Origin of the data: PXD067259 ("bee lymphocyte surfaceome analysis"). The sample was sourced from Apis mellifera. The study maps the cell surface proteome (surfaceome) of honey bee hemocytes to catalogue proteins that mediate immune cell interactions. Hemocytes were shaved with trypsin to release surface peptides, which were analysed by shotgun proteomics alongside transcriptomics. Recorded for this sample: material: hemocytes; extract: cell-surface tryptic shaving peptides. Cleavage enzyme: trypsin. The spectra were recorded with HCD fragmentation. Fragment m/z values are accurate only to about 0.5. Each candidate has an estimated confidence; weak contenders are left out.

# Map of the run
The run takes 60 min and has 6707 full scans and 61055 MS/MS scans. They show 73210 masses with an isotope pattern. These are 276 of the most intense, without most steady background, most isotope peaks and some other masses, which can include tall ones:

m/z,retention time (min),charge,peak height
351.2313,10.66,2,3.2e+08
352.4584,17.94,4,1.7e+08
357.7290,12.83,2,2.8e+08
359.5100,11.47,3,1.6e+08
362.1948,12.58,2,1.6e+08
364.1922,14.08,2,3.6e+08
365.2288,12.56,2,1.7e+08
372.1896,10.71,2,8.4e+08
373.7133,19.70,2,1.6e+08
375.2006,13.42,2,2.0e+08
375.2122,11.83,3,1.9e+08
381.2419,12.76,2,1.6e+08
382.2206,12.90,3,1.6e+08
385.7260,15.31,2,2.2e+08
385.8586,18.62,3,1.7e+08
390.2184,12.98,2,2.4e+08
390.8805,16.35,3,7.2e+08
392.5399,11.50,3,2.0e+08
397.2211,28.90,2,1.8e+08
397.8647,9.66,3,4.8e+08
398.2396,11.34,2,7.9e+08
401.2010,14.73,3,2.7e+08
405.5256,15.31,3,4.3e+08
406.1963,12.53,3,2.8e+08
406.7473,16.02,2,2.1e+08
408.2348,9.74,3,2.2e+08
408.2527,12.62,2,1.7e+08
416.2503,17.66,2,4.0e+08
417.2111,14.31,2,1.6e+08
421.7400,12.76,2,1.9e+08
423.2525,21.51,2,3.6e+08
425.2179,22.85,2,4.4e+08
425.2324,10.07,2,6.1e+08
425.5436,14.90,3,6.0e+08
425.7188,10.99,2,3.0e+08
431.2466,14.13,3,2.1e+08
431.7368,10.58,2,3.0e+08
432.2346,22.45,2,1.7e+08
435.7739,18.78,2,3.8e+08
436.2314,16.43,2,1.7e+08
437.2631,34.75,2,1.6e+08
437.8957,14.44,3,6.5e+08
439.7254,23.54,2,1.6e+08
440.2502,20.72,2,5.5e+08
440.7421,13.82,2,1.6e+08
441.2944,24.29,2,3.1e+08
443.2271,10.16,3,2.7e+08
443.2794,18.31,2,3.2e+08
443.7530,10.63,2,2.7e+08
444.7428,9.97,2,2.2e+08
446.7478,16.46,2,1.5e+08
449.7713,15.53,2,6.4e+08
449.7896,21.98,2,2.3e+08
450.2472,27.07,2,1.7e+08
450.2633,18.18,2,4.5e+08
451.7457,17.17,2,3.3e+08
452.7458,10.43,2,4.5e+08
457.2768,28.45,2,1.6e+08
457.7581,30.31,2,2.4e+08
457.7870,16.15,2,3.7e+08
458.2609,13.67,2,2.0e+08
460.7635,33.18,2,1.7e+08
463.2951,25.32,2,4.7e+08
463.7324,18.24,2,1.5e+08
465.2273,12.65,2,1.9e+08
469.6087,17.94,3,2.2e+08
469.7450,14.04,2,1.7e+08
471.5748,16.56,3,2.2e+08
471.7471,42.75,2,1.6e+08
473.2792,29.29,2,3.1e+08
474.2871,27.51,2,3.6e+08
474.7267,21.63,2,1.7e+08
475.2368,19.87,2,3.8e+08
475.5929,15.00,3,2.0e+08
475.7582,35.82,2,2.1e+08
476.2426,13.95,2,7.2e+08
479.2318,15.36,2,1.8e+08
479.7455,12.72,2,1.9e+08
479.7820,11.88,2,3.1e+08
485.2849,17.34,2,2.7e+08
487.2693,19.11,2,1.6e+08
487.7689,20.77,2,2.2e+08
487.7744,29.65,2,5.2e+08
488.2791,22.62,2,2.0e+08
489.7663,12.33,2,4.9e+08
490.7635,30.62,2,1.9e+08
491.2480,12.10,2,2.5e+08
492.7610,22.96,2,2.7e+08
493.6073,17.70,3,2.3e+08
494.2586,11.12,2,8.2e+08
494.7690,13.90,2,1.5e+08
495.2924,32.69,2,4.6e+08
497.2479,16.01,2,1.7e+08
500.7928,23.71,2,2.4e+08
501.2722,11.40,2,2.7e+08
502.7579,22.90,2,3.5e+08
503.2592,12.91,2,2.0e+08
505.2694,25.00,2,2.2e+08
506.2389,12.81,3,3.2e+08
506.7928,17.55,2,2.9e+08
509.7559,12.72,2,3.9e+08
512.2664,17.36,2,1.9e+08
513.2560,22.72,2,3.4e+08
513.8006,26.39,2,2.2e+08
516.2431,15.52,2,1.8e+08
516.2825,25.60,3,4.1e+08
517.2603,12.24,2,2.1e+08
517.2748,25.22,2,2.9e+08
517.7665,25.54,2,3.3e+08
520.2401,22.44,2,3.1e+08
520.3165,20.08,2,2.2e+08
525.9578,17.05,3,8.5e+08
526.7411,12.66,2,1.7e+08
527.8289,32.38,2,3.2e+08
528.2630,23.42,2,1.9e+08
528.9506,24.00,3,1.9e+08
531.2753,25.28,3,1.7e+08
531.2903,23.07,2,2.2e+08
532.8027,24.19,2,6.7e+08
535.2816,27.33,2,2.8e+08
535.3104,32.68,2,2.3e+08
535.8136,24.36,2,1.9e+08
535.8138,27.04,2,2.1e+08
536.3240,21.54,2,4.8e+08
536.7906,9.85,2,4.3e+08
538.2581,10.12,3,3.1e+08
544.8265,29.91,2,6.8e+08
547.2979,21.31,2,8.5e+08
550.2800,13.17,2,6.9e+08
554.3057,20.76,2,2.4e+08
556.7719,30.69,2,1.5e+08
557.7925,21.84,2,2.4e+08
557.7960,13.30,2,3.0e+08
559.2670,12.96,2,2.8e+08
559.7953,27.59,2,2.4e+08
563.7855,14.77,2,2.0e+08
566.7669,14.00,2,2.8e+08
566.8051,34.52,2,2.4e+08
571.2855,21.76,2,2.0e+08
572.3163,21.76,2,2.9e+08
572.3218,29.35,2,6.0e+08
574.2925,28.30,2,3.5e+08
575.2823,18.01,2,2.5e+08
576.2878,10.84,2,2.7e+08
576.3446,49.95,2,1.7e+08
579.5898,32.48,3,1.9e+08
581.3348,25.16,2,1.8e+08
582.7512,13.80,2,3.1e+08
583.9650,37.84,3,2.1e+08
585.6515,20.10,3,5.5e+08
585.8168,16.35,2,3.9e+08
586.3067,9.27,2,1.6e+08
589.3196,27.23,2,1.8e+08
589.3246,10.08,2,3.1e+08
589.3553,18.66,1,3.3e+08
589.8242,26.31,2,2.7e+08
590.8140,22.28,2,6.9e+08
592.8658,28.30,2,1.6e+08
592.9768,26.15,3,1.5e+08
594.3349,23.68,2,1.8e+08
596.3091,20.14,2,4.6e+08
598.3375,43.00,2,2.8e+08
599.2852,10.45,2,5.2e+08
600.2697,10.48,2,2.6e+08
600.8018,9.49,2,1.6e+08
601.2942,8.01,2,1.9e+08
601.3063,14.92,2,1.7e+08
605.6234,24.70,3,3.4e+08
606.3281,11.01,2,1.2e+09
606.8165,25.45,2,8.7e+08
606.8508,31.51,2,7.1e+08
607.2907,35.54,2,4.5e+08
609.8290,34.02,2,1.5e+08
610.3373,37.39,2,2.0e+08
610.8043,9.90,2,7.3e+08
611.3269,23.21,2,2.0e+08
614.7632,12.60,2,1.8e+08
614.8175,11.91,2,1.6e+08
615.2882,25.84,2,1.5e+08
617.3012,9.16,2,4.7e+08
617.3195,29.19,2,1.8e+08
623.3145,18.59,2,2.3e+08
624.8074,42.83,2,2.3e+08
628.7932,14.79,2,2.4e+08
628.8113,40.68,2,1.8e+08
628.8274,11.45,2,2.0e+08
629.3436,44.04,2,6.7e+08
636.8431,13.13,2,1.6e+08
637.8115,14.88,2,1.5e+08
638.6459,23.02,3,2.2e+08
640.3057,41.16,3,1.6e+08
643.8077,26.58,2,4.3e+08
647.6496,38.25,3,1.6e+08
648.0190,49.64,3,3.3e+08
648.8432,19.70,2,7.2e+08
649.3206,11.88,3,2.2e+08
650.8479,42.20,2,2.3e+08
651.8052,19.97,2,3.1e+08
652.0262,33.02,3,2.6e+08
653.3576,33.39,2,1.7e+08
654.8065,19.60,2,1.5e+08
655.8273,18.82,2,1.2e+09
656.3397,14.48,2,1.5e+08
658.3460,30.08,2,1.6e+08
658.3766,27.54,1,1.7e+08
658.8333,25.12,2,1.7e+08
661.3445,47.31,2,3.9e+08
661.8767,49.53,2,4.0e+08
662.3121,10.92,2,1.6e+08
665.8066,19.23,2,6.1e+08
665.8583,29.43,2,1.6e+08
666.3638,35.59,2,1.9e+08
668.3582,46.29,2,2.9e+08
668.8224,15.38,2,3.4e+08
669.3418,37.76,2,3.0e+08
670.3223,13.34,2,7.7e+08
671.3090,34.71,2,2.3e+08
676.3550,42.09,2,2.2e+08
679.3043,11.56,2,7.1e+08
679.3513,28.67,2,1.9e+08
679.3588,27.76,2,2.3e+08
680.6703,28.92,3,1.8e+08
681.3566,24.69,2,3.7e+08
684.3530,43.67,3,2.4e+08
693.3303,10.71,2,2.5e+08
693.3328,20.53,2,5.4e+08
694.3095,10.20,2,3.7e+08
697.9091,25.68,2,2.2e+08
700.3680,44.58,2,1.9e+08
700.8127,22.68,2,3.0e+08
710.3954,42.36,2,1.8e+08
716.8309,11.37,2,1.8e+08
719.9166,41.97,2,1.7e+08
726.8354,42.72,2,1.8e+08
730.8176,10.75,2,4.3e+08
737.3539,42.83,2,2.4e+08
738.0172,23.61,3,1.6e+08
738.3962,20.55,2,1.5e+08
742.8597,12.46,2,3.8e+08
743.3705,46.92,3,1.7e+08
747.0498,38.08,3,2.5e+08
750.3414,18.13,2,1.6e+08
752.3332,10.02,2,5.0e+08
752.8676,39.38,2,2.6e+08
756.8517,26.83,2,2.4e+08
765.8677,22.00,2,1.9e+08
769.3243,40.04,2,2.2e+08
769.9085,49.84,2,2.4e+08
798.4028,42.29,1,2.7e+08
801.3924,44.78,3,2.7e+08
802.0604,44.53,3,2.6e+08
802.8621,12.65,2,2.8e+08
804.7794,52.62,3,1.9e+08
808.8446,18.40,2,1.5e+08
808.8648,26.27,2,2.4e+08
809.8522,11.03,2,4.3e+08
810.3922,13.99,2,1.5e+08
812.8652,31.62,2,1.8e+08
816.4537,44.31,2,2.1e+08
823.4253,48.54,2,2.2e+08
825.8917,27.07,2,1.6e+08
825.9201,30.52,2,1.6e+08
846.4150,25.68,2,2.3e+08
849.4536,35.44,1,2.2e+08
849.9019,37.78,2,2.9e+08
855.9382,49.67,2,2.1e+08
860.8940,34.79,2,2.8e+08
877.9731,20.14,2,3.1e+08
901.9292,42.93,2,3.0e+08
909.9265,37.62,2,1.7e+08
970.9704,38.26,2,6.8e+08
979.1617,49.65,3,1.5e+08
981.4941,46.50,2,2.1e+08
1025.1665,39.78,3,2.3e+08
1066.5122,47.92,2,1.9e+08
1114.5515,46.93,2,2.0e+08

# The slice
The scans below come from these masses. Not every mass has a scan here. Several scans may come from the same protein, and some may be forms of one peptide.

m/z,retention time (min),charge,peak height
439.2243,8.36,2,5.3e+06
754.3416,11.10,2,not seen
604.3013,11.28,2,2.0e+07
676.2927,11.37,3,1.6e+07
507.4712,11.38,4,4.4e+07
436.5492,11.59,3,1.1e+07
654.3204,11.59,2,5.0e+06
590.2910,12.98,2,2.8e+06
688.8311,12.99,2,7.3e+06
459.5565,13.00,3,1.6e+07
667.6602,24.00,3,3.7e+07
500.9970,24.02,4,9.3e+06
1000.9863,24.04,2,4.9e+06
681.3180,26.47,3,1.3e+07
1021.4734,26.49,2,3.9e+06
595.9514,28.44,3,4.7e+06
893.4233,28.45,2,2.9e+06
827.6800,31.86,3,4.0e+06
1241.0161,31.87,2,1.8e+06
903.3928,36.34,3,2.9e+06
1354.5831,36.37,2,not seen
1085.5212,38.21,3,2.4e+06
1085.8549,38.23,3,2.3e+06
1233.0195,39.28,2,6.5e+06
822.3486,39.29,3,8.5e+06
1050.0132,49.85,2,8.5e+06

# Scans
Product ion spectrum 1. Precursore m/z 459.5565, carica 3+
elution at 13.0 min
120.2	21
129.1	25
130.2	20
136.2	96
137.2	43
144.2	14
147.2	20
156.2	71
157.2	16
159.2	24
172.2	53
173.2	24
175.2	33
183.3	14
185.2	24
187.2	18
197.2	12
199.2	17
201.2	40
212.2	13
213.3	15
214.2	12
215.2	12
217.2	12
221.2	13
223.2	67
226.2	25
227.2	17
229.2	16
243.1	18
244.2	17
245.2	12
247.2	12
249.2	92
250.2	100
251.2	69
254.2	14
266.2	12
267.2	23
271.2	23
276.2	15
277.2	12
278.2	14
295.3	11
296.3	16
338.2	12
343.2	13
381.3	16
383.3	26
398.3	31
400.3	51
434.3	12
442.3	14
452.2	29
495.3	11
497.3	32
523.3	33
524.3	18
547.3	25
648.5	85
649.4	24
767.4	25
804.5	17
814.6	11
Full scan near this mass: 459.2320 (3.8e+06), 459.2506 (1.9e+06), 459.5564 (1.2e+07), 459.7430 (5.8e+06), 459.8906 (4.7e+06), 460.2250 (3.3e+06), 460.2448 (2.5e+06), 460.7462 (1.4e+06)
Candidates, best first:
- HISNAEDIVNQH (prob. 99%)
Fragment annotation: 156.2 y1, 398.3 y3, 497.3 y4, 249.2 y4++, 338.2 b3, 452.2 b4, 523.3 b5, 767.4 b7, 547.3 b10++, 266.2 y2-H2O, 267.2 y2-NH3, 381.3 y3-NH3, 223.2 a2, 495.3 a5

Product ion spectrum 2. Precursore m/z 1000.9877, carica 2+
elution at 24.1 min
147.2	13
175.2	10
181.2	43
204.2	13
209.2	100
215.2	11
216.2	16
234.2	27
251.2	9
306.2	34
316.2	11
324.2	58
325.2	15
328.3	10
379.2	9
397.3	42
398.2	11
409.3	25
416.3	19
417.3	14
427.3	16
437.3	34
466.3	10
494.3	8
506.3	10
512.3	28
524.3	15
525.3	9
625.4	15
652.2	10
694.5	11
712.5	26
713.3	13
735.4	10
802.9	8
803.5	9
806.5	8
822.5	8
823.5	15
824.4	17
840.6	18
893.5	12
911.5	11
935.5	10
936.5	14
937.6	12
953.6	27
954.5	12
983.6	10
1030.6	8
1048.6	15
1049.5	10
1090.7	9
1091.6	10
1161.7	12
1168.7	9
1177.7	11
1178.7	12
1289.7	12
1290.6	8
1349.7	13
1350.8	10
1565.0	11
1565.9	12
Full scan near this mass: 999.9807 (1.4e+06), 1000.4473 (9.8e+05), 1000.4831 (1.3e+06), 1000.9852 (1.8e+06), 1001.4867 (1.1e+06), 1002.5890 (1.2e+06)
Candidates, best first:
- HADLSQTASHLQSLDYSK (prob. 99%)
Fragment annotation: 147.2 y1, 234.2 y2, 397.3 y3, 512.3 y4, 625.4 y5, 712.5 y6, 840.6 y7, 953.6 y8, 1090.7 y9, 1177.7 y10, 1349.7 y12, 1565.0 y14, 209.2 b2, 324.2 b3, 437.3 b4, 524.3 b5, 824.4 b8, 911.5 b9, 1048.6 b10, 1161.7 b11, 1289.7 b12, 379.2 y3-H2O, 494.3 y4-H2O, 694.5 y6-H2O, 822.5 y7-H2O, 823.5 y7-NH3, 306.2 b3-H2O, 506.3 b5-H2O, 735.4 b7-H2O, 806.5 b8-H2O, 893.5 b9-H2O, 1030.6 b10-H2O, 181.2 a2, 409.3 a4, 398.2 y3 isotope, 713.3 y6 isotope, 954.5 y8 isotope, 1049.5 b10 isotope, 1290.6 b12 isotope, 1350.8 y12 isotope, 1565.9 y14 isotope

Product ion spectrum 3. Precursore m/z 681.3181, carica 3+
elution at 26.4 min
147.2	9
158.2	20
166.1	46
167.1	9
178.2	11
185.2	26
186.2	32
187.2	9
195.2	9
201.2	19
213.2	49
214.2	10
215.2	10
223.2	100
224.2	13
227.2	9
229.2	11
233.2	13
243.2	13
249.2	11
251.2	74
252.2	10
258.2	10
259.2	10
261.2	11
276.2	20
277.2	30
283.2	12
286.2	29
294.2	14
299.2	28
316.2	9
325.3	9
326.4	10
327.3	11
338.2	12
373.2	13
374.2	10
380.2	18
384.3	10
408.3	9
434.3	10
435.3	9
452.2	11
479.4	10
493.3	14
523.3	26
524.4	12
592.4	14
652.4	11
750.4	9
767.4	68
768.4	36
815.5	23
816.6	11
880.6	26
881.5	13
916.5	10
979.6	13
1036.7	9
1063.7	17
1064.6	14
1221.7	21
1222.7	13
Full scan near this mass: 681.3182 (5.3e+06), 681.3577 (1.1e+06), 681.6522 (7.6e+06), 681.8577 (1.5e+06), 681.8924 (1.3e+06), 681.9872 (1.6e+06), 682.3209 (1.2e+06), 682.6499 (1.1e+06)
Relative to scan 1, the neutral mass is about 665.28 Da heavier. Shared peaks include that scan's b3, b4, b5 and b7. Shifted by that mass: that scan's y3 to 1063.7 (y8 here).
Candidates, best first:
- HISNAEDIVNQHIYNQM[Oxidation] (prob. 99%)
Fragment annotation: 166.1 y1, 294.2 y2, 408.3 y3, 1063.7 y8, 251.2 b2, 338.2 b3, 452.2 b4, 523.3 b5, 652.4 b6, 767.4 b7, 384.3 b7++, 880.6 b8, 979.6 b9, 1221.7 b11, 276.2 y2-H2O, 277.2 y2-NH3, 233.2 b2-H2O, 434.3 b4-H2O, 750.4 b7-NH3, 223.2 a2, 524.4 b5 isotope, 768.4 b7 isotope, 881.5 b8 isotope, 1064.6 y8 isotope, 1222.7 b11 isotope

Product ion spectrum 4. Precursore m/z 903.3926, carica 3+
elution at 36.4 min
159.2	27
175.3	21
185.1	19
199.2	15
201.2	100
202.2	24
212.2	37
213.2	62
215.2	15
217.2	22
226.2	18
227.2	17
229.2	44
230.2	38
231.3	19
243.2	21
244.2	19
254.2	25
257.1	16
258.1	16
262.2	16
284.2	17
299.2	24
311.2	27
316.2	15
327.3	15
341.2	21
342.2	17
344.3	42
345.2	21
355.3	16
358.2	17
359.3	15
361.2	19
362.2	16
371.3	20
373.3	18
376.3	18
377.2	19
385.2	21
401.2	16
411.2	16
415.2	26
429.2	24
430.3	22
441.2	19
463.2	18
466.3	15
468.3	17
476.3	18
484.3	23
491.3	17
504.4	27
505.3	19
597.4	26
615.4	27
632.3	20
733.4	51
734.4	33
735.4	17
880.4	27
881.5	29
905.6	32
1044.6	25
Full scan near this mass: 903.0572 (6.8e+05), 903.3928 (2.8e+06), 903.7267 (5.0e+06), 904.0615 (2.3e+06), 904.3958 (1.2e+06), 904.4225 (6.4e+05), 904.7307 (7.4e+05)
Candidates, best first:
- DIMNDFNQQTTQNDYFTQQNSR (prob. 90%)
Fragment annotation: 175.3 y1, 262.2 y2, 376.3 y3, 504.4 y4, 632.3 y5, 733.4 y6, 880.4 y7, 229.2 b2, 201.2 a2

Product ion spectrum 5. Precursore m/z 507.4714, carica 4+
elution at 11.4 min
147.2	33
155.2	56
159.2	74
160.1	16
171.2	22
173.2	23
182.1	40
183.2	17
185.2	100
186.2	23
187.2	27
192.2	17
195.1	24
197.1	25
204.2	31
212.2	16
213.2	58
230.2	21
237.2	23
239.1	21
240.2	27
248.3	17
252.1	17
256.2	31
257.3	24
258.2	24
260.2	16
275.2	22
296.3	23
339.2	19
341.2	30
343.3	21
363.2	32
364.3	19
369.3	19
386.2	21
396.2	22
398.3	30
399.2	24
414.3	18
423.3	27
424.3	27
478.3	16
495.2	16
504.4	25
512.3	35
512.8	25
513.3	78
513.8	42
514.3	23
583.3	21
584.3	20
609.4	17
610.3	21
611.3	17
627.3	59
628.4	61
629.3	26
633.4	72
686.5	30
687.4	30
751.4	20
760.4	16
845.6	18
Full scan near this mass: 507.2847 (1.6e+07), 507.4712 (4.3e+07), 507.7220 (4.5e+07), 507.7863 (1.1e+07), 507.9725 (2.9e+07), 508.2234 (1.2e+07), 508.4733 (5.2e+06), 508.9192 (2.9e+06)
Candidates, best first:
- PGTWSEHNDYNVDNGHGK (prob. 99%)
Fragment annotation: 147.2 y1, 204.2 y2, 341.2 y3, 171.2 y3++, 512.3 y5, 627.3 y6, 155.2 b2, 256.2 b3, 512.8 b9++, 495.2 y5-NH3, 609.4 y6-H2O, 610.3 y6-NH3, 398.3 y4 or b7++, 159.2 immonium W

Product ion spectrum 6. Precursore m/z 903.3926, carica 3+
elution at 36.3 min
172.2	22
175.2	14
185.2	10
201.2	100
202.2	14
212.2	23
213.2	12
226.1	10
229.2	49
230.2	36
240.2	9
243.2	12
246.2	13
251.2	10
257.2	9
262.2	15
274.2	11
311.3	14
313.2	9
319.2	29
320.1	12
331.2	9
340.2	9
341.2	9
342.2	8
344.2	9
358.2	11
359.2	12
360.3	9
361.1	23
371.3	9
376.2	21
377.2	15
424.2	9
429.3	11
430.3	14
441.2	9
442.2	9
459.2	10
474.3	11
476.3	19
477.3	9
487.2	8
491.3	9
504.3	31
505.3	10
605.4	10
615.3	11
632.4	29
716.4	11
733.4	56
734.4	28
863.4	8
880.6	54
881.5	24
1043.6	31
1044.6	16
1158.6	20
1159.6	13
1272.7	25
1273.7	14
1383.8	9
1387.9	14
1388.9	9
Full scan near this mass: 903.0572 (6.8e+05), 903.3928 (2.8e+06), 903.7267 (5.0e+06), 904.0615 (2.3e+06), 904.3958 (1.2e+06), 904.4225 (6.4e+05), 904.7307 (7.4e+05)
Same precursor as scan 4 and at about the same time. The peaks in common include that scan's b2, y1, y2, y3, y4, y5, y6 and y7.
Candidates, best first:
- DIMNDFNQQTTQNDYFTQQNSR (prob. 99%)
Fragment annotation: 175.2 y1, 262.2 y2, 376.2 y3, 504.3 y4, 632.4 y5, 733.4 y6, 880.6 y7, 1043.6 y8, 1158.6 y9, 1272.7 y10, 229.2 b2, 474.3 b4, 358.2 y3-H2O, 359.2 y3-NH3, 716.4 y6-NH3, 863.4 y7-NH3, 201.2 a2, 505.3 y4 isotope, 734.4 y6 isotope, 881.5 y7 isotope, 1044.6 y8 isotope, 1159.6 y9 isotope, 1273.7 y10 isotope

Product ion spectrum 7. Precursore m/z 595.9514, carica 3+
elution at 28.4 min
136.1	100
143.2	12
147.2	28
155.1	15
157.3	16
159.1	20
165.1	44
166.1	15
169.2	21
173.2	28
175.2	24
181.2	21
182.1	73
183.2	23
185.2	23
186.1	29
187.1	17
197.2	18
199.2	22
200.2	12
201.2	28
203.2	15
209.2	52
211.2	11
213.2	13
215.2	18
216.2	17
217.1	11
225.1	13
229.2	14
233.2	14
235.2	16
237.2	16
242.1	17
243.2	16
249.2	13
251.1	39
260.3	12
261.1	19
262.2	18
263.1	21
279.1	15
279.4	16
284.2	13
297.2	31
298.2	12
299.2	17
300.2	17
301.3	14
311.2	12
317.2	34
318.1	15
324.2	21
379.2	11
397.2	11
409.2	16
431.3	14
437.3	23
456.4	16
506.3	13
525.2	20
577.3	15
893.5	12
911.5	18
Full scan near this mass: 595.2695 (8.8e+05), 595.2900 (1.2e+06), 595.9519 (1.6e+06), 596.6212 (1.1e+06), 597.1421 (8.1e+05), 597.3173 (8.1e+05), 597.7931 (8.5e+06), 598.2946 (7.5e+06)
Against scan 2, the neutral mass is about 215.13 Da lighter. The peaks in common include that scan's b2, b3, b4 and b9. Moved by the same mass: that scan's y3 to 182.1 (y1 here), y4 to 297.2 (y2 here).
Candidates, best first:
- HADLSQTASHLQSLDY (prob. 80%)
Fragment annotation: 182.1 y1, 297.2 y2, 209.2 b2, 324.2 b3, 437.3 b4, 911.5 b9, 456.4 b9++, 165.1 y1-NH3, 506.3 b5-H2O, 893.5 b9-H2O, 409.2 a4, 136.1 immonium Y

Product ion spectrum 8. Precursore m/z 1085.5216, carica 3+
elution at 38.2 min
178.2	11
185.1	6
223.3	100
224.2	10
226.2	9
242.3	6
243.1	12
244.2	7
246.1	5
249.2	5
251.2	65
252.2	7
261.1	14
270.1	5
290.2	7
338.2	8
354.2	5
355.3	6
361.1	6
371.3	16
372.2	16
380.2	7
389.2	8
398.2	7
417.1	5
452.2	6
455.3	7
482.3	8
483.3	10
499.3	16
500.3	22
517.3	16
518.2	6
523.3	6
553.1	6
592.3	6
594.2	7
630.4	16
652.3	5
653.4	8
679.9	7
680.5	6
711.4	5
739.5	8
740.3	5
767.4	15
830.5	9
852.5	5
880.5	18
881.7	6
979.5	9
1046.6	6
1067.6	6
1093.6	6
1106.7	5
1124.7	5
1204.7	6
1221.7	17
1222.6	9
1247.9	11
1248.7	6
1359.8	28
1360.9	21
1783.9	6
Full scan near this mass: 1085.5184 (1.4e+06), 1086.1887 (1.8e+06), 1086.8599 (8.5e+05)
Compared with scan 1, the neutral mass is about 1877.90 Da heavier. Recurring here: scan 1's b3, b4, b5 and b7.
Candidates, best first:
- HISNAEDIVNQHIYNQMSNSESIIQQNK (prob. 99%)
Fragment annotation: 261.1 y2, 389.2 y3, 517.3 y4, 630.4 y5, 830.5 y7, 1046.6 y9, 1783.9 y15, 251.2 b2, 338.2 b3, 452.2 b4, 523.3 b5, 652.3 b6, 767.4 b7, 880.5 b8, 979.5 b9, 1093.6 b10, 1221.7 b11, 679.9 b12++, 243.1 y2-H2O, 371.3 y3-H2O, 499.3 y4-H2O, 500.3 y4-NH3, 223.3 a2, 852.5 a8, 1247.9 y11 or b22-H2O++, 518.2 y4 isotope, 881.7 b8 isotope, 1222.6 b11 isotope

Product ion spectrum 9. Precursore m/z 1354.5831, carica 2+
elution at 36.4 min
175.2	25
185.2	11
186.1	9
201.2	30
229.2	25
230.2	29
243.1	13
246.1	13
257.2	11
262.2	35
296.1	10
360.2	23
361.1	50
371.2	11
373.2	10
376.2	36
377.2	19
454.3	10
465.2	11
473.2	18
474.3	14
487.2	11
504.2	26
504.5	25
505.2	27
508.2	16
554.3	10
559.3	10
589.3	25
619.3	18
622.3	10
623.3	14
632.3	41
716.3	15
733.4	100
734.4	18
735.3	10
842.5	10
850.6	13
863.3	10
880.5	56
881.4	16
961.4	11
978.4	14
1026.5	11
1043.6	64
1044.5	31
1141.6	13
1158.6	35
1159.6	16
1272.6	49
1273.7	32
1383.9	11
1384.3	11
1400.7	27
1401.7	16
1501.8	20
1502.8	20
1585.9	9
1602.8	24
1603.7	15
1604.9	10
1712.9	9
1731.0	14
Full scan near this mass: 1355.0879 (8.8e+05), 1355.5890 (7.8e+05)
Same neutral mass as scan 4, in a different charge state and at about the same time. The peaks in common include scan 4's b2, y1, y2, y3, y4, y5, y6 and y7.
Candidates, best first:
- DIMNDFNQQTTQNDYFTQQNSR (prob. 99%)
Fragment annotation: 175.2 y1, 262.2 y2, 376.2 y3, 504.2 y4, 632.3 y5, 733.4 y6, 880.5 y7, 1043.6 y8, 1158.6 y9, 1272.6 y10, 1400.7 y11, 1501.8 y12, 1602.8 y13, 229.2 b2, 360.2 b3, 589.3 b5, 978.4 b8, 716.3 y6-NH3, 1026.5 y8-NH3, 1141.6 y9-NH3, 1712.9 y14-H2O, 961.4 b8-NH3, 201.2 a2, 734.4 y6 isotope, 881.4 y7 isotope, 1044.5 y8 isotope, 1159.6 y9 isotope, 1273.7 y10 isotope, 1401.7 y11 isotope, 1502.8 y12 isotope, 1603.7 y13 isotope

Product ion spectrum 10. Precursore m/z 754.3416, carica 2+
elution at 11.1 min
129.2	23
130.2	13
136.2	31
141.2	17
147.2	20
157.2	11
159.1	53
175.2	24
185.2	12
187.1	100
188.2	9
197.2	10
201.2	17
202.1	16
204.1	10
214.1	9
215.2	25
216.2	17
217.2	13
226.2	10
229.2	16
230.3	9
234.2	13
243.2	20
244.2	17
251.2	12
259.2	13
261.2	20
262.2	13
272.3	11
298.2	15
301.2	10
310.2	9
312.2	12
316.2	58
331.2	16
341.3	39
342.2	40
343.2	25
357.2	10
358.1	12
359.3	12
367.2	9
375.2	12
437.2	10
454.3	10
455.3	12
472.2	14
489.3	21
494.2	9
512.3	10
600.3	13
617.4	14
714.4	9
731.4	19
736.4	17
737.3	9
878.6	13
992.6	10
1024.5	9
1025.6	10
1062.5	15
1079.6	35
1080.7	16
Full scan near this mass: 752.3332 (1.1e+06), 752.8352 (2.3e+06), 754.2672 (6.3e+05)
Candidates, best first:
- GEEISNFNQNNNK (prob. 99%)
Fragment annotation: 147.2 y1, 261.2 y2, 375.2 y3, 489.3 y4, 617.4 y5, 731.4 y6, 878.6 y7, 992.6 y8, 1079.6 y9, 187.1 b2, 316.2 b3, 129.2 y1-H2O, 243.2 y2-H2O, 357.2 y3-H2O, 600.3 y5-NH3, 1062.5 y9-NH3, 298.2 b3-H2O, 159.1 a2, 1080.7 y9 isotope

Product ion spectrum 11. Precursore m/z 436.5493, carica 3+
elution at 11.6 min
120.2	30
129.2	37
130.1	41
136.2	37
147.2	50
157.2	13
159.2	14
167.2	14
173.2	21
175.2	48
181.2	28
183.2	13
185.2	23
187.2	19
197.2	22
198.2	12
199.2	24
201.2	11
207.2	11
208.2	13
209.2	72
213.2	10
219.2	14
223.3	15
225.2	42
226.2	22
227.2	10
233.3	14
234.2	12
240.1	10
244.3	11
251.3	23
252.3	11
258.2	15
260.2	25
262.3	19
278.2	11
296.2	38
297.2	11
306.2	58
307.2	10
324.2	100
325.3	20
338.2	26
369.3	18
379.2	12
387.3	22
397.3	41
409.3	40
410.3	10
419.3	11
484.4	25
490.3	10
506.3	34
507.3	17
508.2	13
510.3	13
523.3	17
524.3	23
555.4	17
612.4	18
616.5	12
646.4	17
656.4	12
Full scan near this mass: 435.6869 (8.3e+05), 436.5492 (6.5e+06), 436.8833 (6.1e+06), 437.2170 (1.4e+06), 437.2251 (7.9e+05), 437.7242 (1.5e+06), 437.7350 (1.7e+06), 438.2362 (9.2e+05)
Compared with scan 2, the neutral mass is about 693.33 Da lighter. The peaks in common include that scan's b2, b3 and b5. Moved by the same mass: that scan's y7 to 147.2 (y1 here), y8 to 260.2 (y2 here), y9 to 397.3 (y3 here), y10 to 484.4 (y4 here), y12 to 656.4 (y6 here).
Candidates, best first:
- HADLSQTASHLQ (prob. 99%)
Fragment annotation: 147.2 y1, 260.2 y2, 397.3 y3, 484.4 y4, 555.4 y5, 656.4 y6, 209.2 b2, 324.2 b3, 219.2 b4++, 524.3 b5, 129.2 y1-H2O, 130.1 y1-NH3, 306.2 b3-H2O, 419.3 b4-H2O, 506.3 b5-H2O, 181.2 a2, 296.2 a3

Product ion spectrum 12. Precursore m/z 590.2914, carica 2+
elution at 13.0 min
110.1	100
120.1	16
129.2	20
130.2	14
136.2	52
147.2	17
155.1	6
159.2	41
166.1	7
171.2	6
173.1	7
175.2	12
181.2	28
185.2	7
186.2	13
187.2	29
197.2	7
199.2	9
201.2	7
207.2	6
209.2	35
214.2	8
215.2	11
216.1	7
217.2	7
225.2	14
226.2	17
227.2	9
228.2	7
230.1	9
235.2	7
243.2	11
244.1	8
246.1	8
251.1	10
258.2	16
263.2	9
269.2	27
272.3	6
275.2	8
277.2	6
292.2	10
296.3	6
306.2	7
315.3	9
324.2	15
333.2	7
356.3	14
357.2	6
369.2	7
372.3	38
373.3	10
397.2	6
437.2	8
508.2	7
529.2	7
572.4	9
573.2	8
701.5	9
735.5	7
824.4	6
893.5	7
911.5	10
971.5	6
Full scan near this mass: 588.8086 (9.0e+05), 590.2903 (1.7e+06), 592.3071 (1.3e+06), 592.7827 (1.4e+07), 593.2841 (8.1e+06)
Against scan 11, the neutral mass is about 128.06 Da lighter. Recurring here: that scan's b2 and b3. Moved by the same mass: scan 11's y3 to 269.2 (y2 here), y4 to 356.3 (y3 here).
Candidates, best first:
- HADLSQTASHL (prob. 98%)
Fragment annotation: 269.2 y2, 356.3 y3, 372.3 y7++, 971.5 y9, 209.2 b2, 324.2 b3, 437.2 b4, 824.4 b8, 911.5 b9, 251.1 y2-H2O, 306.2 b3-H2O, 735.5 b7-H2O, 893.5 b9-H2O, 181.2 a2, 296.3 a3

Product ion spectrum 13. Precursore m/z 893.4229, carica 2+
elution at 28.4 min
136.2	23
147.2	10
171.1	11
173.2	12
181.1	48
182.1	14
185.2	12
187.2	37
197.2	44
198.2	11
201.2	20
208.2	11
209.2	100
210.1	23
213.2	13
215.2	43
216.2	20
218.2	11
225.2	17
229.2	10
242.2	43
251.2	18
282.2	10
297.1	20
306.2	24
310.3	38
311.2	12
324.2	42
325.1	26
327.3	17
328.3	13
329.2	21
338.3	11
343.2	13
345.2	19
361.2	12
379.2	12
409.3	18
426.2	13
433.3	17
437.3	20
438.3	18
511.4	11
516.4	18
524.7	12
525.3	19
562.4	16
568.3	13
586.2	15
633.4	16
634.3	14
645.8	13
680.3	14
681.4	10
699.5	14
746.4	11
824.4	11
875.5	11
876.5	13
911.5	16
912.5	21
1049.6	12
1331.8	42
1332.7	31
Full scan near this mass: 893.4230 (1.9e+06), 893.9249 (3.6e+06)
Compared with scan 2, this peptide measures about 215.13 Da lighter. The peaks in common include scan 2's b2, b3, b4, b8 and b9. Shifted by that mass: scan 2's y4 to 297.1 (y2 here), y9 to 875.5 (y7 here).
Candidates, best first:
- HADLSQTASHLQSLDY (prob. 99%)
Fragment annotation: 297.1 y2, 875.5 y7, 209.2 b2, 324.2 b3, 437.3 b4, 824.4 b8, 911.5 b9, 306.2 b3-H2O, 181.1 a2, 409.3 a4, 136.2 immonium Y

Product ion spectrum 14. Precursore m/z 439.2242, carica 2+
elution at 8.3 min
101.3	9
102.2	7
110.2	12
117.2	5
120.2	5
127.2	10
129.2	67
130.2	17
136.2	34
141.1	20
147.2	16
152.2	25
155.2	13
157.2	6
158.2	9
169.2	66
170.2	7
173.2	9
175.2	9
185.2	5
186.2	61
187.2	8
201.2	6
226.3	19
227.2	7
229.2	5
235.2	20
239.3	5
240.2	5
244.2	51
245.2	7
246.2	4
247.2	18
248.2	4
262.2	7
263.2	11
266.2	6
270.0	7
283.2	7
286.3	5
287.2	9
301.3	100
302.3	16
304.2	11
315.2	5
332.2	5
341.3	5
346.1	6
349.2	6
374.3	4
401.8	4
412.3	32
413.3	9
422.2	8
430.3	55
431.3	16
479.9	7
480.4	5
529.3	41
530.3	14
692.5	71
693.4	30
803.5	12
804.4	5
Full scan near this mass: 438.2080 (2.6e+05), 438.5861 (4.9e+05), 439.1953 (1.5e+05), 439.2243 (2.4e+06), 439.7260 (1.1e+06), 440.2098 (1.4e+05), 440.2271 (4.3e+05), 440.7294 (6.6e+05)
Candidates, best first:
- GQYVEGPK (prob. 99%)
Fragment annotation: 147.2 y1, 244.2 y2, 301.3 y3, 529.3 y5, 692.5 y6, 186.2 b2, 349.2 b3, 129.2 y1-H2O, 226.3 y2-H2O, 283.2 y3-H2O, 803.5 y7-NH3, 169.2 b2-NH3, 332.2 b3-NH3, 158.2 a2, 136.2 immonium Y, 530.3 y5 isotope, 693.4 y6 isotope, 804.4 y7-NH3 isotope

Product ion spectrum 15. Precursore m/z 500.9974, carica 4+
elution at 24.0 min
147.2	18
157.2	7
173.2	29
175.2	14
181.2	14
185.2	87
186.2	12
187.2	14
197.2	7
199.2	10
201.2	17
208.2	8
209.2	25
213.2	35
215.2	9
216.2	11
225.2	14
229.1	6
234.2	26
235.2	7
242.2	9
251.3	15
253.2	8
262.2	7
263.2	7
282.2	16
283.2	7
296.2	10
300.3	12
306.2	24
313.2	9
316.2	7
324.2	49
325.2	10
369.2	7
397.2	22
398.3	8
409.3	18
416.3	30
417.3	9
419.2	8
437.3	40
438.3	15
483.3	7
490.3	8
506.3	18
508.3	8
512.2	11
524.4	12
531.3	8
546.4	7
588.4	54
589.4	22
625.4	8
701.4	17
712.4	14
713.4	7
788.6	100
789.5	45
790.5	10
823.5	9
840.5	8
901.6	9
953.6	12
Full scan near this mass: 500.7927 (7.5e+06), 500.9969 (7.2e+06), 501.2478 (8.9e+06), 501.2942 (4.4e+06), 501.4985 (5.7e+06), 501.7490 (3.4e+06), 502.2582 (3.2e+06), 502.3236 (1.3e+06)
Same neutral mass as scan 2, at another charge and at about the same time. Shared peaks include that scan's y1, y2, y3, y4, y5, y6, y7 and y8.
Candidates, best first:
- HADLSQTASHLQSLDYSK (prob. 99%)
Fragment annotation: 147.2 y1, 234.2 y2, 397.2 y3, 199.2 y3++, 512.2 y4, 625.4 y5, 313.2 y5++, 712.4 y6, 840.5 y7, 953.6 y8, 209.2 b2, 324.2 b3, 437.3 b4, 524.4 b5, 216.2 y2-H2O, 823.5 y7-NH3, 306.2 b3-H2O, 419.2 b4-H2O, 506.3 b5-H2O, 181.2 a2, 296.2 a3, 409.3 a4, 398.3 y3 isotope, 438.3 b4 isotope, 713.4 y6 isotope

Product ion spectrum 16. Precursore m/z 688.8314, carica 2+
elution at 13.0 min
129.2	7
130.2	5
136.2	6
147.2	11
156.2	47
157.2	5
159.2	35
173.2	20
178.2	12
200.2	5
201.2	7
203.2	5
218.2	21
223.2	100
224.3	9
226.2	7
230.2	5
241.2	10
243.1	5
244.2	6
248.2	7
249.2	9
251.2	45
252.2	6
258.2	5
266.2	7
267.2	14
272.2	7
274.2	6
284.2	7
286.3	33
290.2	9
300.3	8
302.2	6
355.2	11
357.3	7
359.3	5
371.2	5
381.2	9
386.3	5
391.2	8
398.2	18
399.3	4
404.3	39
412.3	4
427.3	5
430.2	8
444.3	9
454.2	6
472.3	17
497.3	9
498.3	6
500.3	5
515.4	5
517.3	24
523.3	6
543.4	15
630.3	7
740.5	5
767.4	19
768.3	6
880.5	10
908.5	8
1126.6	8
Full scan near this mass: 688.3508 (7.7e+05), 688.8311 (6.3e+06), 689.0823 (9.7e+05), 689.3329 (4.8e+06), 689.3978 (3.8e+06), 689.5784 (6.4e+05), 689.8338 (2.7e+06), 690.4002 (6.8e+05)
The same neutral mass as scan 1, at another charge and at about the same time. The peaks in common include scan 1's b5, b7, y1, y3 and y4.
Candidates, best first:
- HISNAEDIVNQH (prob. 99%)
Fragment annotation: 156.2 y1, 284.2 y2, 398.2 y3, 497.3 y4, 1126.6 y10, 251.2 b2, 523.3 b5, 767.4 b7, 880.5 b8, 266.2 y2-H2O, 267.2 y2-NH3, 381.2 y3-NH3, 908.5 y8-NH3, 223.2 a2, 399.3 y3 isotope, 768.3 b7 isotope

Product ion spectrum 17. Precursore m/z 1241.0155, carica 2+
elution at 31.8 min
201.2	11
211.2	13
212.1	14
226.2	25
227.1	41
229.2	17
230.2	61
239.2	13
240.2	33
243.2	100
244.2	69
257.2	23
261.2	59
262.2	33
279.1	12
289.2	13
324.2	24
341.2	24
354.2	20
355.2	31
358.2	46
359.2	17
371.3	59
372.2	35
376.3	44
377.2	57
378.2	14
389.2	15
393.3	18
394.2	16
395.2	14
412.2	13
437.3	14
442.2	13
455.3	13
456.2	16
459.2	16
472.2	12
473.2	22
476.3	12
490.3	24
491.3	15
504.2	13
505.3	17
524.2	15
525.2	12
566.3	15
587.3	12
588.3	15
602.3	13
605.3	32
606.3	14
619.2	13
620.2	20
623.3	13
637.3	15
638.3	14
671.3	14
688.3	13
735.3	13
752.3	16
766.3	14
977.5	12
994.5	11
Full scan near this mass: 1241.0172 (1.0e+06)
Candidates, best first:
- DIM[Oxidation]NDFNQQTTQNDYFTQQN (prob. 90%)
Fragment annotation: 261.2 y2, 389.2 y3, 637.3 y5, 229.2 b2, 376.3 b3, 605.3 b5, 752.3 b6, 994.5 b8, 243.2 y2-H2O, 371.3 y3-H2O, 211.2 b2-H2O, 358.2 b3-H2O, 472.2 b4-H2O, 587.3 b5-H2O, 588.3 b5-NH3, 735.3 b6-NH3, 977.5 b8-NH3, 201.2 a2, 473.2 b4-NH3 or y4-NH3, 490.3 b4 or y4, 606.3 b5 isotope

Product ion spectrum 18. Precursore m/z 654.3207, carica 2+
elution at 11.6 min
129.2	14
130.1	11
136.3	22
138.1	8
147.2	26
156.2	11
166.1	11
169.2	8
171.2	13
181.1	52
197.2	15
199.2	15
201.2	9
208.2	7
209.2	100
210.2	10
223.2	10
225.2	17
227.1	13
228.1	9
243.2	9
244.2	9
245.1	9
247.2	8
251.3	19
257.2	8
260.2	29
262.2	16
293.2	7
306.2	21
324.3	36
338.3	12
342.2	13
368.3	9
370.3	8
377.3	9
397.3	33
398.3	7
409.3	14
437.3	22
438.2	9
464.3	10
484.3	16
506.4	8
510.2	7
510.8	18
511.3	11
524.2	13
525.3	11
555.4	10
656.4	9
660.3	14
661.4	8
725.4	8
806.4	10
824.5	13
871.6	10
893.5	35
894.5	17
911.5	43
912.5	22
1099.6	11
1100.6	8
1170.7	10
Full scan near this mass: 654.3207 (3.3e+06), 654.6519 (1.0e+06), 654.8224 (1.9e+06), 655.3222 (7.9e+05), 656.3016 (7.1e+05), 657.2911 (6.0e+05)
The same neutral mass as scan 11, in a different charge state and at about the same time. Shared peaks include that scan's b3, b5, y1, y2, y3, y4, y5 and y6.
Candidates, best first:
- HADLSQTASHLQ (prob. 99%)
Fragment annotation: 147.2 y1, 260.2 y2, 397.3 y3, 484.3 y4, 555.4 y5, 656.4 y6, 871.6 y8, 1099.6 y10, 1170.7 y11, 209.2 b2, 324.3 b3, 437.3 b4, 524.2 b5, 824.5 b8, 911.5 b9, 129.2 y1-H2O, 243.2 y2-NH3, 306.2 b3-H2O, 506.4 b5-H2O, 806.4 b8-H2O, 893.5 b9-H2O, 181.1 a2, 409.3 a4, 725.4 a7, 398.3 y3 isotope, 894.5 b9-H2O isotope, 912.5 b9 isotope, 1100.6 y10 isotope

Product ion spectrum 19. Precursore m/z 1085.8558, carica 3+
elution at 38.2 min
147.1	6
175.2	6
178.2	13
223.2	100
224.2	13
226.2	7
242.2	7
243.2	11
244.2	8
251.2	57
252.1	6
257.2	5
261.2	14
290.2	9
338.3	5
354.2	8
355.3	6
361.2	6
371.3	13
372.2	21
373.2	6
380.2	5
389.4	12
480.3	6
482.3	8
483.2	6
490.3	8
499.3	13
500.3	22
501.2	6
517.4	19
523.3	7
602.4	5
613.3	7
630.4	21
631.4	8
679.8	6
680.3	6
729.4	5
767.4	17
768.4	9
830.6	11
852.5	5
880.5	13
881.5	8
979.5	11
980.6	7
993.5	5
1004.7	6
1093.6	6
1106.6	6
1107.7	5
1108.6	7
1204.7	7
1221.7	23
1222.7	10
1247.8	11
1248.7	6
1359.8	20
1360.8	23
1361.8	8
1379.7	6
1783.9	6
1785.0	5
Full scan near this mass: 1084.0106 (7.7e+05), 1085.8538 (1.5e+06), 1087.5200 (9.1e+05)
Candidates, best first:
- HISNAEDIVNQHIYNQMSNSESIIQQNK picked at isotope +1 (prob. 98%)
Fragment annotation: 147.1 y1, 261.2 y2, 389.4 y3, 517.4 y4, 630.4 y5, 830.6 y7, 480.3 y8++, 1247.8 y11, 1783.9 y15, 251.2 b2, 338.3 b3, 523.3 b5, 767.4 b7, 880.5 b8, 979.5 b9, 490.3 b9++, 1093.6 b10, 1221.7 b11, 1004.7 b17++, 243.2 y2-H2O, 371.3 y3-H2O, 499.3 y4-H2O, 500.3 y4-NH3, 223.2 a2, 852.5 a8, 372.2 y3-NH3 or y6++, 1360.8 b24-H2O++ or y12-H2O, 501.2 y4-NH3 isotope, 631.4 y5 isotope, 768.4 b7 isotope, 881.5 b8 isotope, 980.6 b9 isotope, 1222.7 b11 isotope, 1248.7 y11 isotope, 1785.0 y15 isotope

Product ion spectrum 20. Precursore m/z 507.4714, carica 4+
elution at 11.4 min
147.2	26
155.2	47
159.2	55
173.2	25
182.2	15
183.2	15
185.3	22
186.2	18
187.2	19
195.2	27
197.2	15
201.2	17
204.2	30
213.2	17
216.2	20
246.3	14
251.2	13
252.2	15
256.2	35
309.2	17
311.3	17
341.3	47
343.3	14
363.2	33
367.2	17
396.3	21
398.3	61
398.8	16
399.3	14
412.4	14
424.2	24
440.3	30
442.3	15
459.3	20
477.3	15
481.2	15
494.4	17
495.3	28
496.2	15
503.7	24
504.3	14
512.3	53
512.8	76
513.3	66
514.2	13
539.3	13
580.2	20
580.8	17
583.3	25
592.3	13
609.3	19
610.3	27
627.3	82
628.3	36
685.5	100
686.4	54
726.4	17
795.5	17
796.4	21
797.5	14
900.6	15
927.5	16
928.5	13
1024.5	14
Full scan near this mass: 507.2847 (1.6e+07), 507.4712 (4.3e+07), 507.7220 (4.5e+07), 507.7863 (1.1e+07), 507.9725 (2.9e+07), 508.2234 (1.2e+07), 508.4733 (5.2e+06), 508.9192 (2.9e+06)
The same precursor as scan 5 and at about the same time. Recurring here: scan 5's b2, b3, b9++, y1, y2, y3, y5 and y6.
Candidates, best first:
- PGTWSEHNDYNVDNGHGK (prob. 99%)
Fragment annotation: 147.2 y1, 204.2 y2, 341.3 y3, 398.3 y4, 512.3 y5, 627.3 y6, 726.4 y7, 685.5 y12++, 155.2 b2, 256.2 b3, 442.3 b4, 795.5 b7, 1024.5 b9, 512.8 b9++, 187.2 y2-NH3, 495.3 y5-NH3, 609.3 y6-H2O, 610.3 y6-NH3, 159.2 immonium W, 628.3 y6 isotope

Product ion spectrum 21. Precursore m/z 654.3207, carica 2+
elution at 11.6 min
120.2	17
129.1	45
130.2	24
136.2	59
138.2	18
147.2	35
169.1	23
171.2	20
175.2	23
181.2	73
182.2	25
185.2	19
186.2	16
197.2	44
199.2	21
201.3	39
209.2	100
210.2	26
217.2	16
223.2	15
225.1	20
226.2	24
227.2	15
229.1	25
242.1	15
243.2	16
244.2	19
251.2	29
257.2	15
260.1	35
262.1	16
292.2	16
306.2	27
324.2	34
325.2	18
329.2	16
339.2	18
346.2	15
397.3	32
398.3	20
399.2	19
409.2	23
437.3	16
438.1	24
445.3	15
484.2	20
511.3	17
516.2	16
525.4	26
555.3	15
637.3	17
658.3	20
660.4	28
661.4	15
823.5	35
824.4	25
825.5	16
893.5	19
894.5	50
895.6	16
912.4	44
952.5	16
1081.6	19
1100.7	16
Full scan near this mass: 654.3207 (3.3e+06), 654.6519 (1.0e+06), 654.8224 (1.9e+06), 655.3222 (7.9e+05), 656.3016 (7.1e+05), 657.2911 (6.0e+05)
Same precursor as scan 18 and at about the same time. Shared peaks include scan 18's b2, b3, b4, y1, y2, y3, y4 and y5.
Candidates, best first:
- HADLSQTASHLQ (prob. 99%)
Fragment annotation: 147.2 y1, 260.1 y2, 397.3 y3, 484.2 y4, 555.3 y5, 209.2 b2, 324.2 b3, 437.3 b4, 129.1 y1-H2O, 242.1 y2-H2O, 243.2 y2-NH3, 1081.6 y10-H2O, 306.2 b3-H2O, 893.5 b9-H2O, 181.2 a2, 409.2 a4

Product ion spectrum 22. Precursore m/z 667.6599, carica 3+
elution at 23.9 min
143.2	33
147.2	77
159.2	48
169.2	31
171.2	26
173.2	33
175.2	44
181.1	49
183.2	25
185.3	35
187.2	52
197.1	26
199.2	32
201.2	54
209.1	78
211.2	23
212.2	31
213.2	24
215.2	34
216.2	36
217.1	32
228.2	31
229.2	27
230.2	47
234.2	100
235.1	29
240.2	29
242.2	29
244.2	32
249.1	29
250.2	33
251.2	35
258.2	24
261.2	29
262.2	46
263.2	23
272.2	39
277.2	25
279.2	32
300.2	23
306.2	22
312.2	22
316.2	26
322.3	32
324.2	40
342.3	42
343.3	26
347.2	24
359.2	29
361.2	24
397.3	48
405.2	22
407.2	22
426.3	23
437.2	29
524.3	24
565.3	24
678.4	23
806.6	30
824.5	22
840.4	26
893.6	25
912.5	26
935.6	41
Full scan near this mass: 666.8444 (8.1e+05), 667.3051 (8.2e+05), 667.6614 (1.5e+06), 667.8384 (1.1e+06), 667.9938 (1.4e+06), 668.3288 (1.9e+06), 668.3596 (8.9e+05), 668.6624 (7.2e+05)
The same neutral mass as scan 15, at another charge and at about the same time. Recurring here: scan 15's b2, b3, b4, b5, y1, y2, y3 and y7.
Candidates, best first:
- HADLSQTASHLQSLDYSK (prob. 99%)
Fragment annotation: 147.2 y1, 234.2 y2, 397.3 y3, 840.4 y7, 209.1 b2, 324.2 b3, 437.2 b4, 524.3 b5, 824.5 b8, 306.2 b3-H2O, 181.1 a2

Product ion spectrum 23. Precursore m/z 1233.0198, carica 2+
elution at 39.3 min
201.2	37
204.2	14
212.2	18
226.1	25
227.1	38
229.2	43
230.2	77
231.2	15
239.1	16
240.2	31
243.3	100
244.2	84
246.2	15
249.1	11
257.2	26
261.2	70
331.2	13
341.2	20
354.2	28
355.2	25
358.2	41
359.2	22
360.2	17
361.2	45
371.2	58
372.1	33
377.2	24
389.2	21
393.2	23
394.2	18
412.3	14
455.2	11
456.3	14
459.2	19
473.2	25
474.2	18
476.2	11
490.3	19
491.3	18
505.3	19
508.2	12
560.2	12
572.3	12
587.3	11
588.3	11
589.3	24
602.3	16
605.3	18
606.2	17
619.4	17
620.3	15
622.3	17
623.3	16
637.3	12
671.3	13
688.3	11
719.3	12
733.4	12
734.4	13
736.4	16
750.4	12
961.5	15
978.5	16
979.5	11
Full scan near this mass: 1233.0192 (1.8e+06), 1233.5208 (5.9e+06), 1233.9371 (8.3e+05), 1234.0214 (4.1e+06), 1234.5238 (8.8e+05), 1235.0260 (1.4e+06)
Relative to scan 17, this peptide measures about 15.99 Da lighter. Shared peaks include that scan's b2, y2, y3 and y5. Shifted by that mass: scan 17's b3 to 360.2, b5 to 589.3, b6 to 736.4, b8 to 978.5.
Candidates, best first:
- DIMNDFNQQTTQNDYFTQQN (prob. 99%)
Fragment annotation: 261.2 y2, 389.2 y3, 490.3 y4, 637.3 y5, 229.2 b2, 360.2 b3, 474.2 b4, 589.3 b5, 736.4 b6, 978.5 b8, 371.2 y3-H2O, 473.2 y4-NH3, 619.4 y5-H2O, 456.3 b4-H2O, 572.3 b5-NH3, 719.3 b6-NH3, 961.5 b8-NH3, 201.2 a2, 979.5 b8 isotope

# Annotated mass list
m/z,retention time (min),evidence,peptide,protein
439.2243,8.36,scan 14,GQYVEGPK,bap-1
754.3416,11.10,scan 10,GEEISNFNQNNNK,bap-1
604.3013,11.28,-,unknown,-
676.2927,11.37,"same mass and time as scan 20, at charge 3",PGTWSEHNDYNVDNGHGK,bap-1
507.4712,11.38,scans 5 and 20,PGTWSEHNDYNVDNGHGK,bap-1
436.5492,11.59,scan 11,HADLSQTASHLQ,bap-1
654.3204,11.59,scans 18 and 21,HADLSQTASHLQ,bap-1
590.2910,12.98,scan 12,HADLSQTASHL,bap-1
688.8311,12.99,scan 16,HISNAEDIVNQH,bap-1
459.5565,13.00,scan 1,HISNAEDIVNQH,bap-1
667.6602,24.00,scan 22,HADLSQTASHLQSLDYSK,bap-1
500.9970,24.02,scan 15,HADLSQTASHLQSLDYSK,bap-1
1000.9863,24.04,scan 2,HADLSQTASHLQSLDYSK,bap-1
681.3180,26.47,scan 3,HISNAEDIVNQHIYNQM[Oxidation],bap-1
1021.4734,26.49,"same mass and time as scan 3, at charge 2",HISNAEDIVNQHIYNQM[Oxidation],bap-1
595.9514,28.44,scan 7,HADLSQTASHLQSLDY (uncertain),"bap-1, if the peptide is right"
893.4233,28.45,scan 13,HADLSQTASHLQSLDY,bap-1
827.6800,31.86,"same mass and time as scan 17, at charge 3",DIM[Oxidation]NDFNQQTTQNDYFTQQN,a variant or close relative of bap-1
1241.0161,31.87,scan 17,DIM[Oxidation]NDFNQQTTQNDYFTQQN,a variant or close relative of bap-1
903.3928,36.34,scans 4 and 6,DIMNDFNQQTTQNDYFTQQNSR,a variant or close relative of bap-1
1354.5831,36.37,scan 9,DIMNDFNQQTTQNDYFTQQNSR,a variant or close relative of bap-1
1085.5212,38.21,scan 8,HISNAEDIVNQHIYNQMSNSESIIQQNK,bap-1
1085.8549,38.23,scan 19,HISNAEDIVNQHIYNQMSNSESIIQQNK picked at isotope +1,bap-1
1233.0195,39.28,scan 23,DIMNDFNQQTTQNDYFTQQN,a variant or close relative of bap-1
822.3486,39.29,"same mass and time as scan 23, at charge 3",DIMNDFNQQTTQNDYFTQQN,a variant or close relative of bap-1
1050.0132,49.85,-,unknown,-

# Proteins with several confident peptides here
- Scans 1, 2, 3, 4, 5, 6, 8, 9, 10, 11, 12, 13, 14, 15, 16, 17, 18, 19, 20, 21, 22 and 23: 12 peptides of Bee antiviral protein-1 (bap-1, A0A222LPT2) or of its close relatives. Scan 7 may belong here too.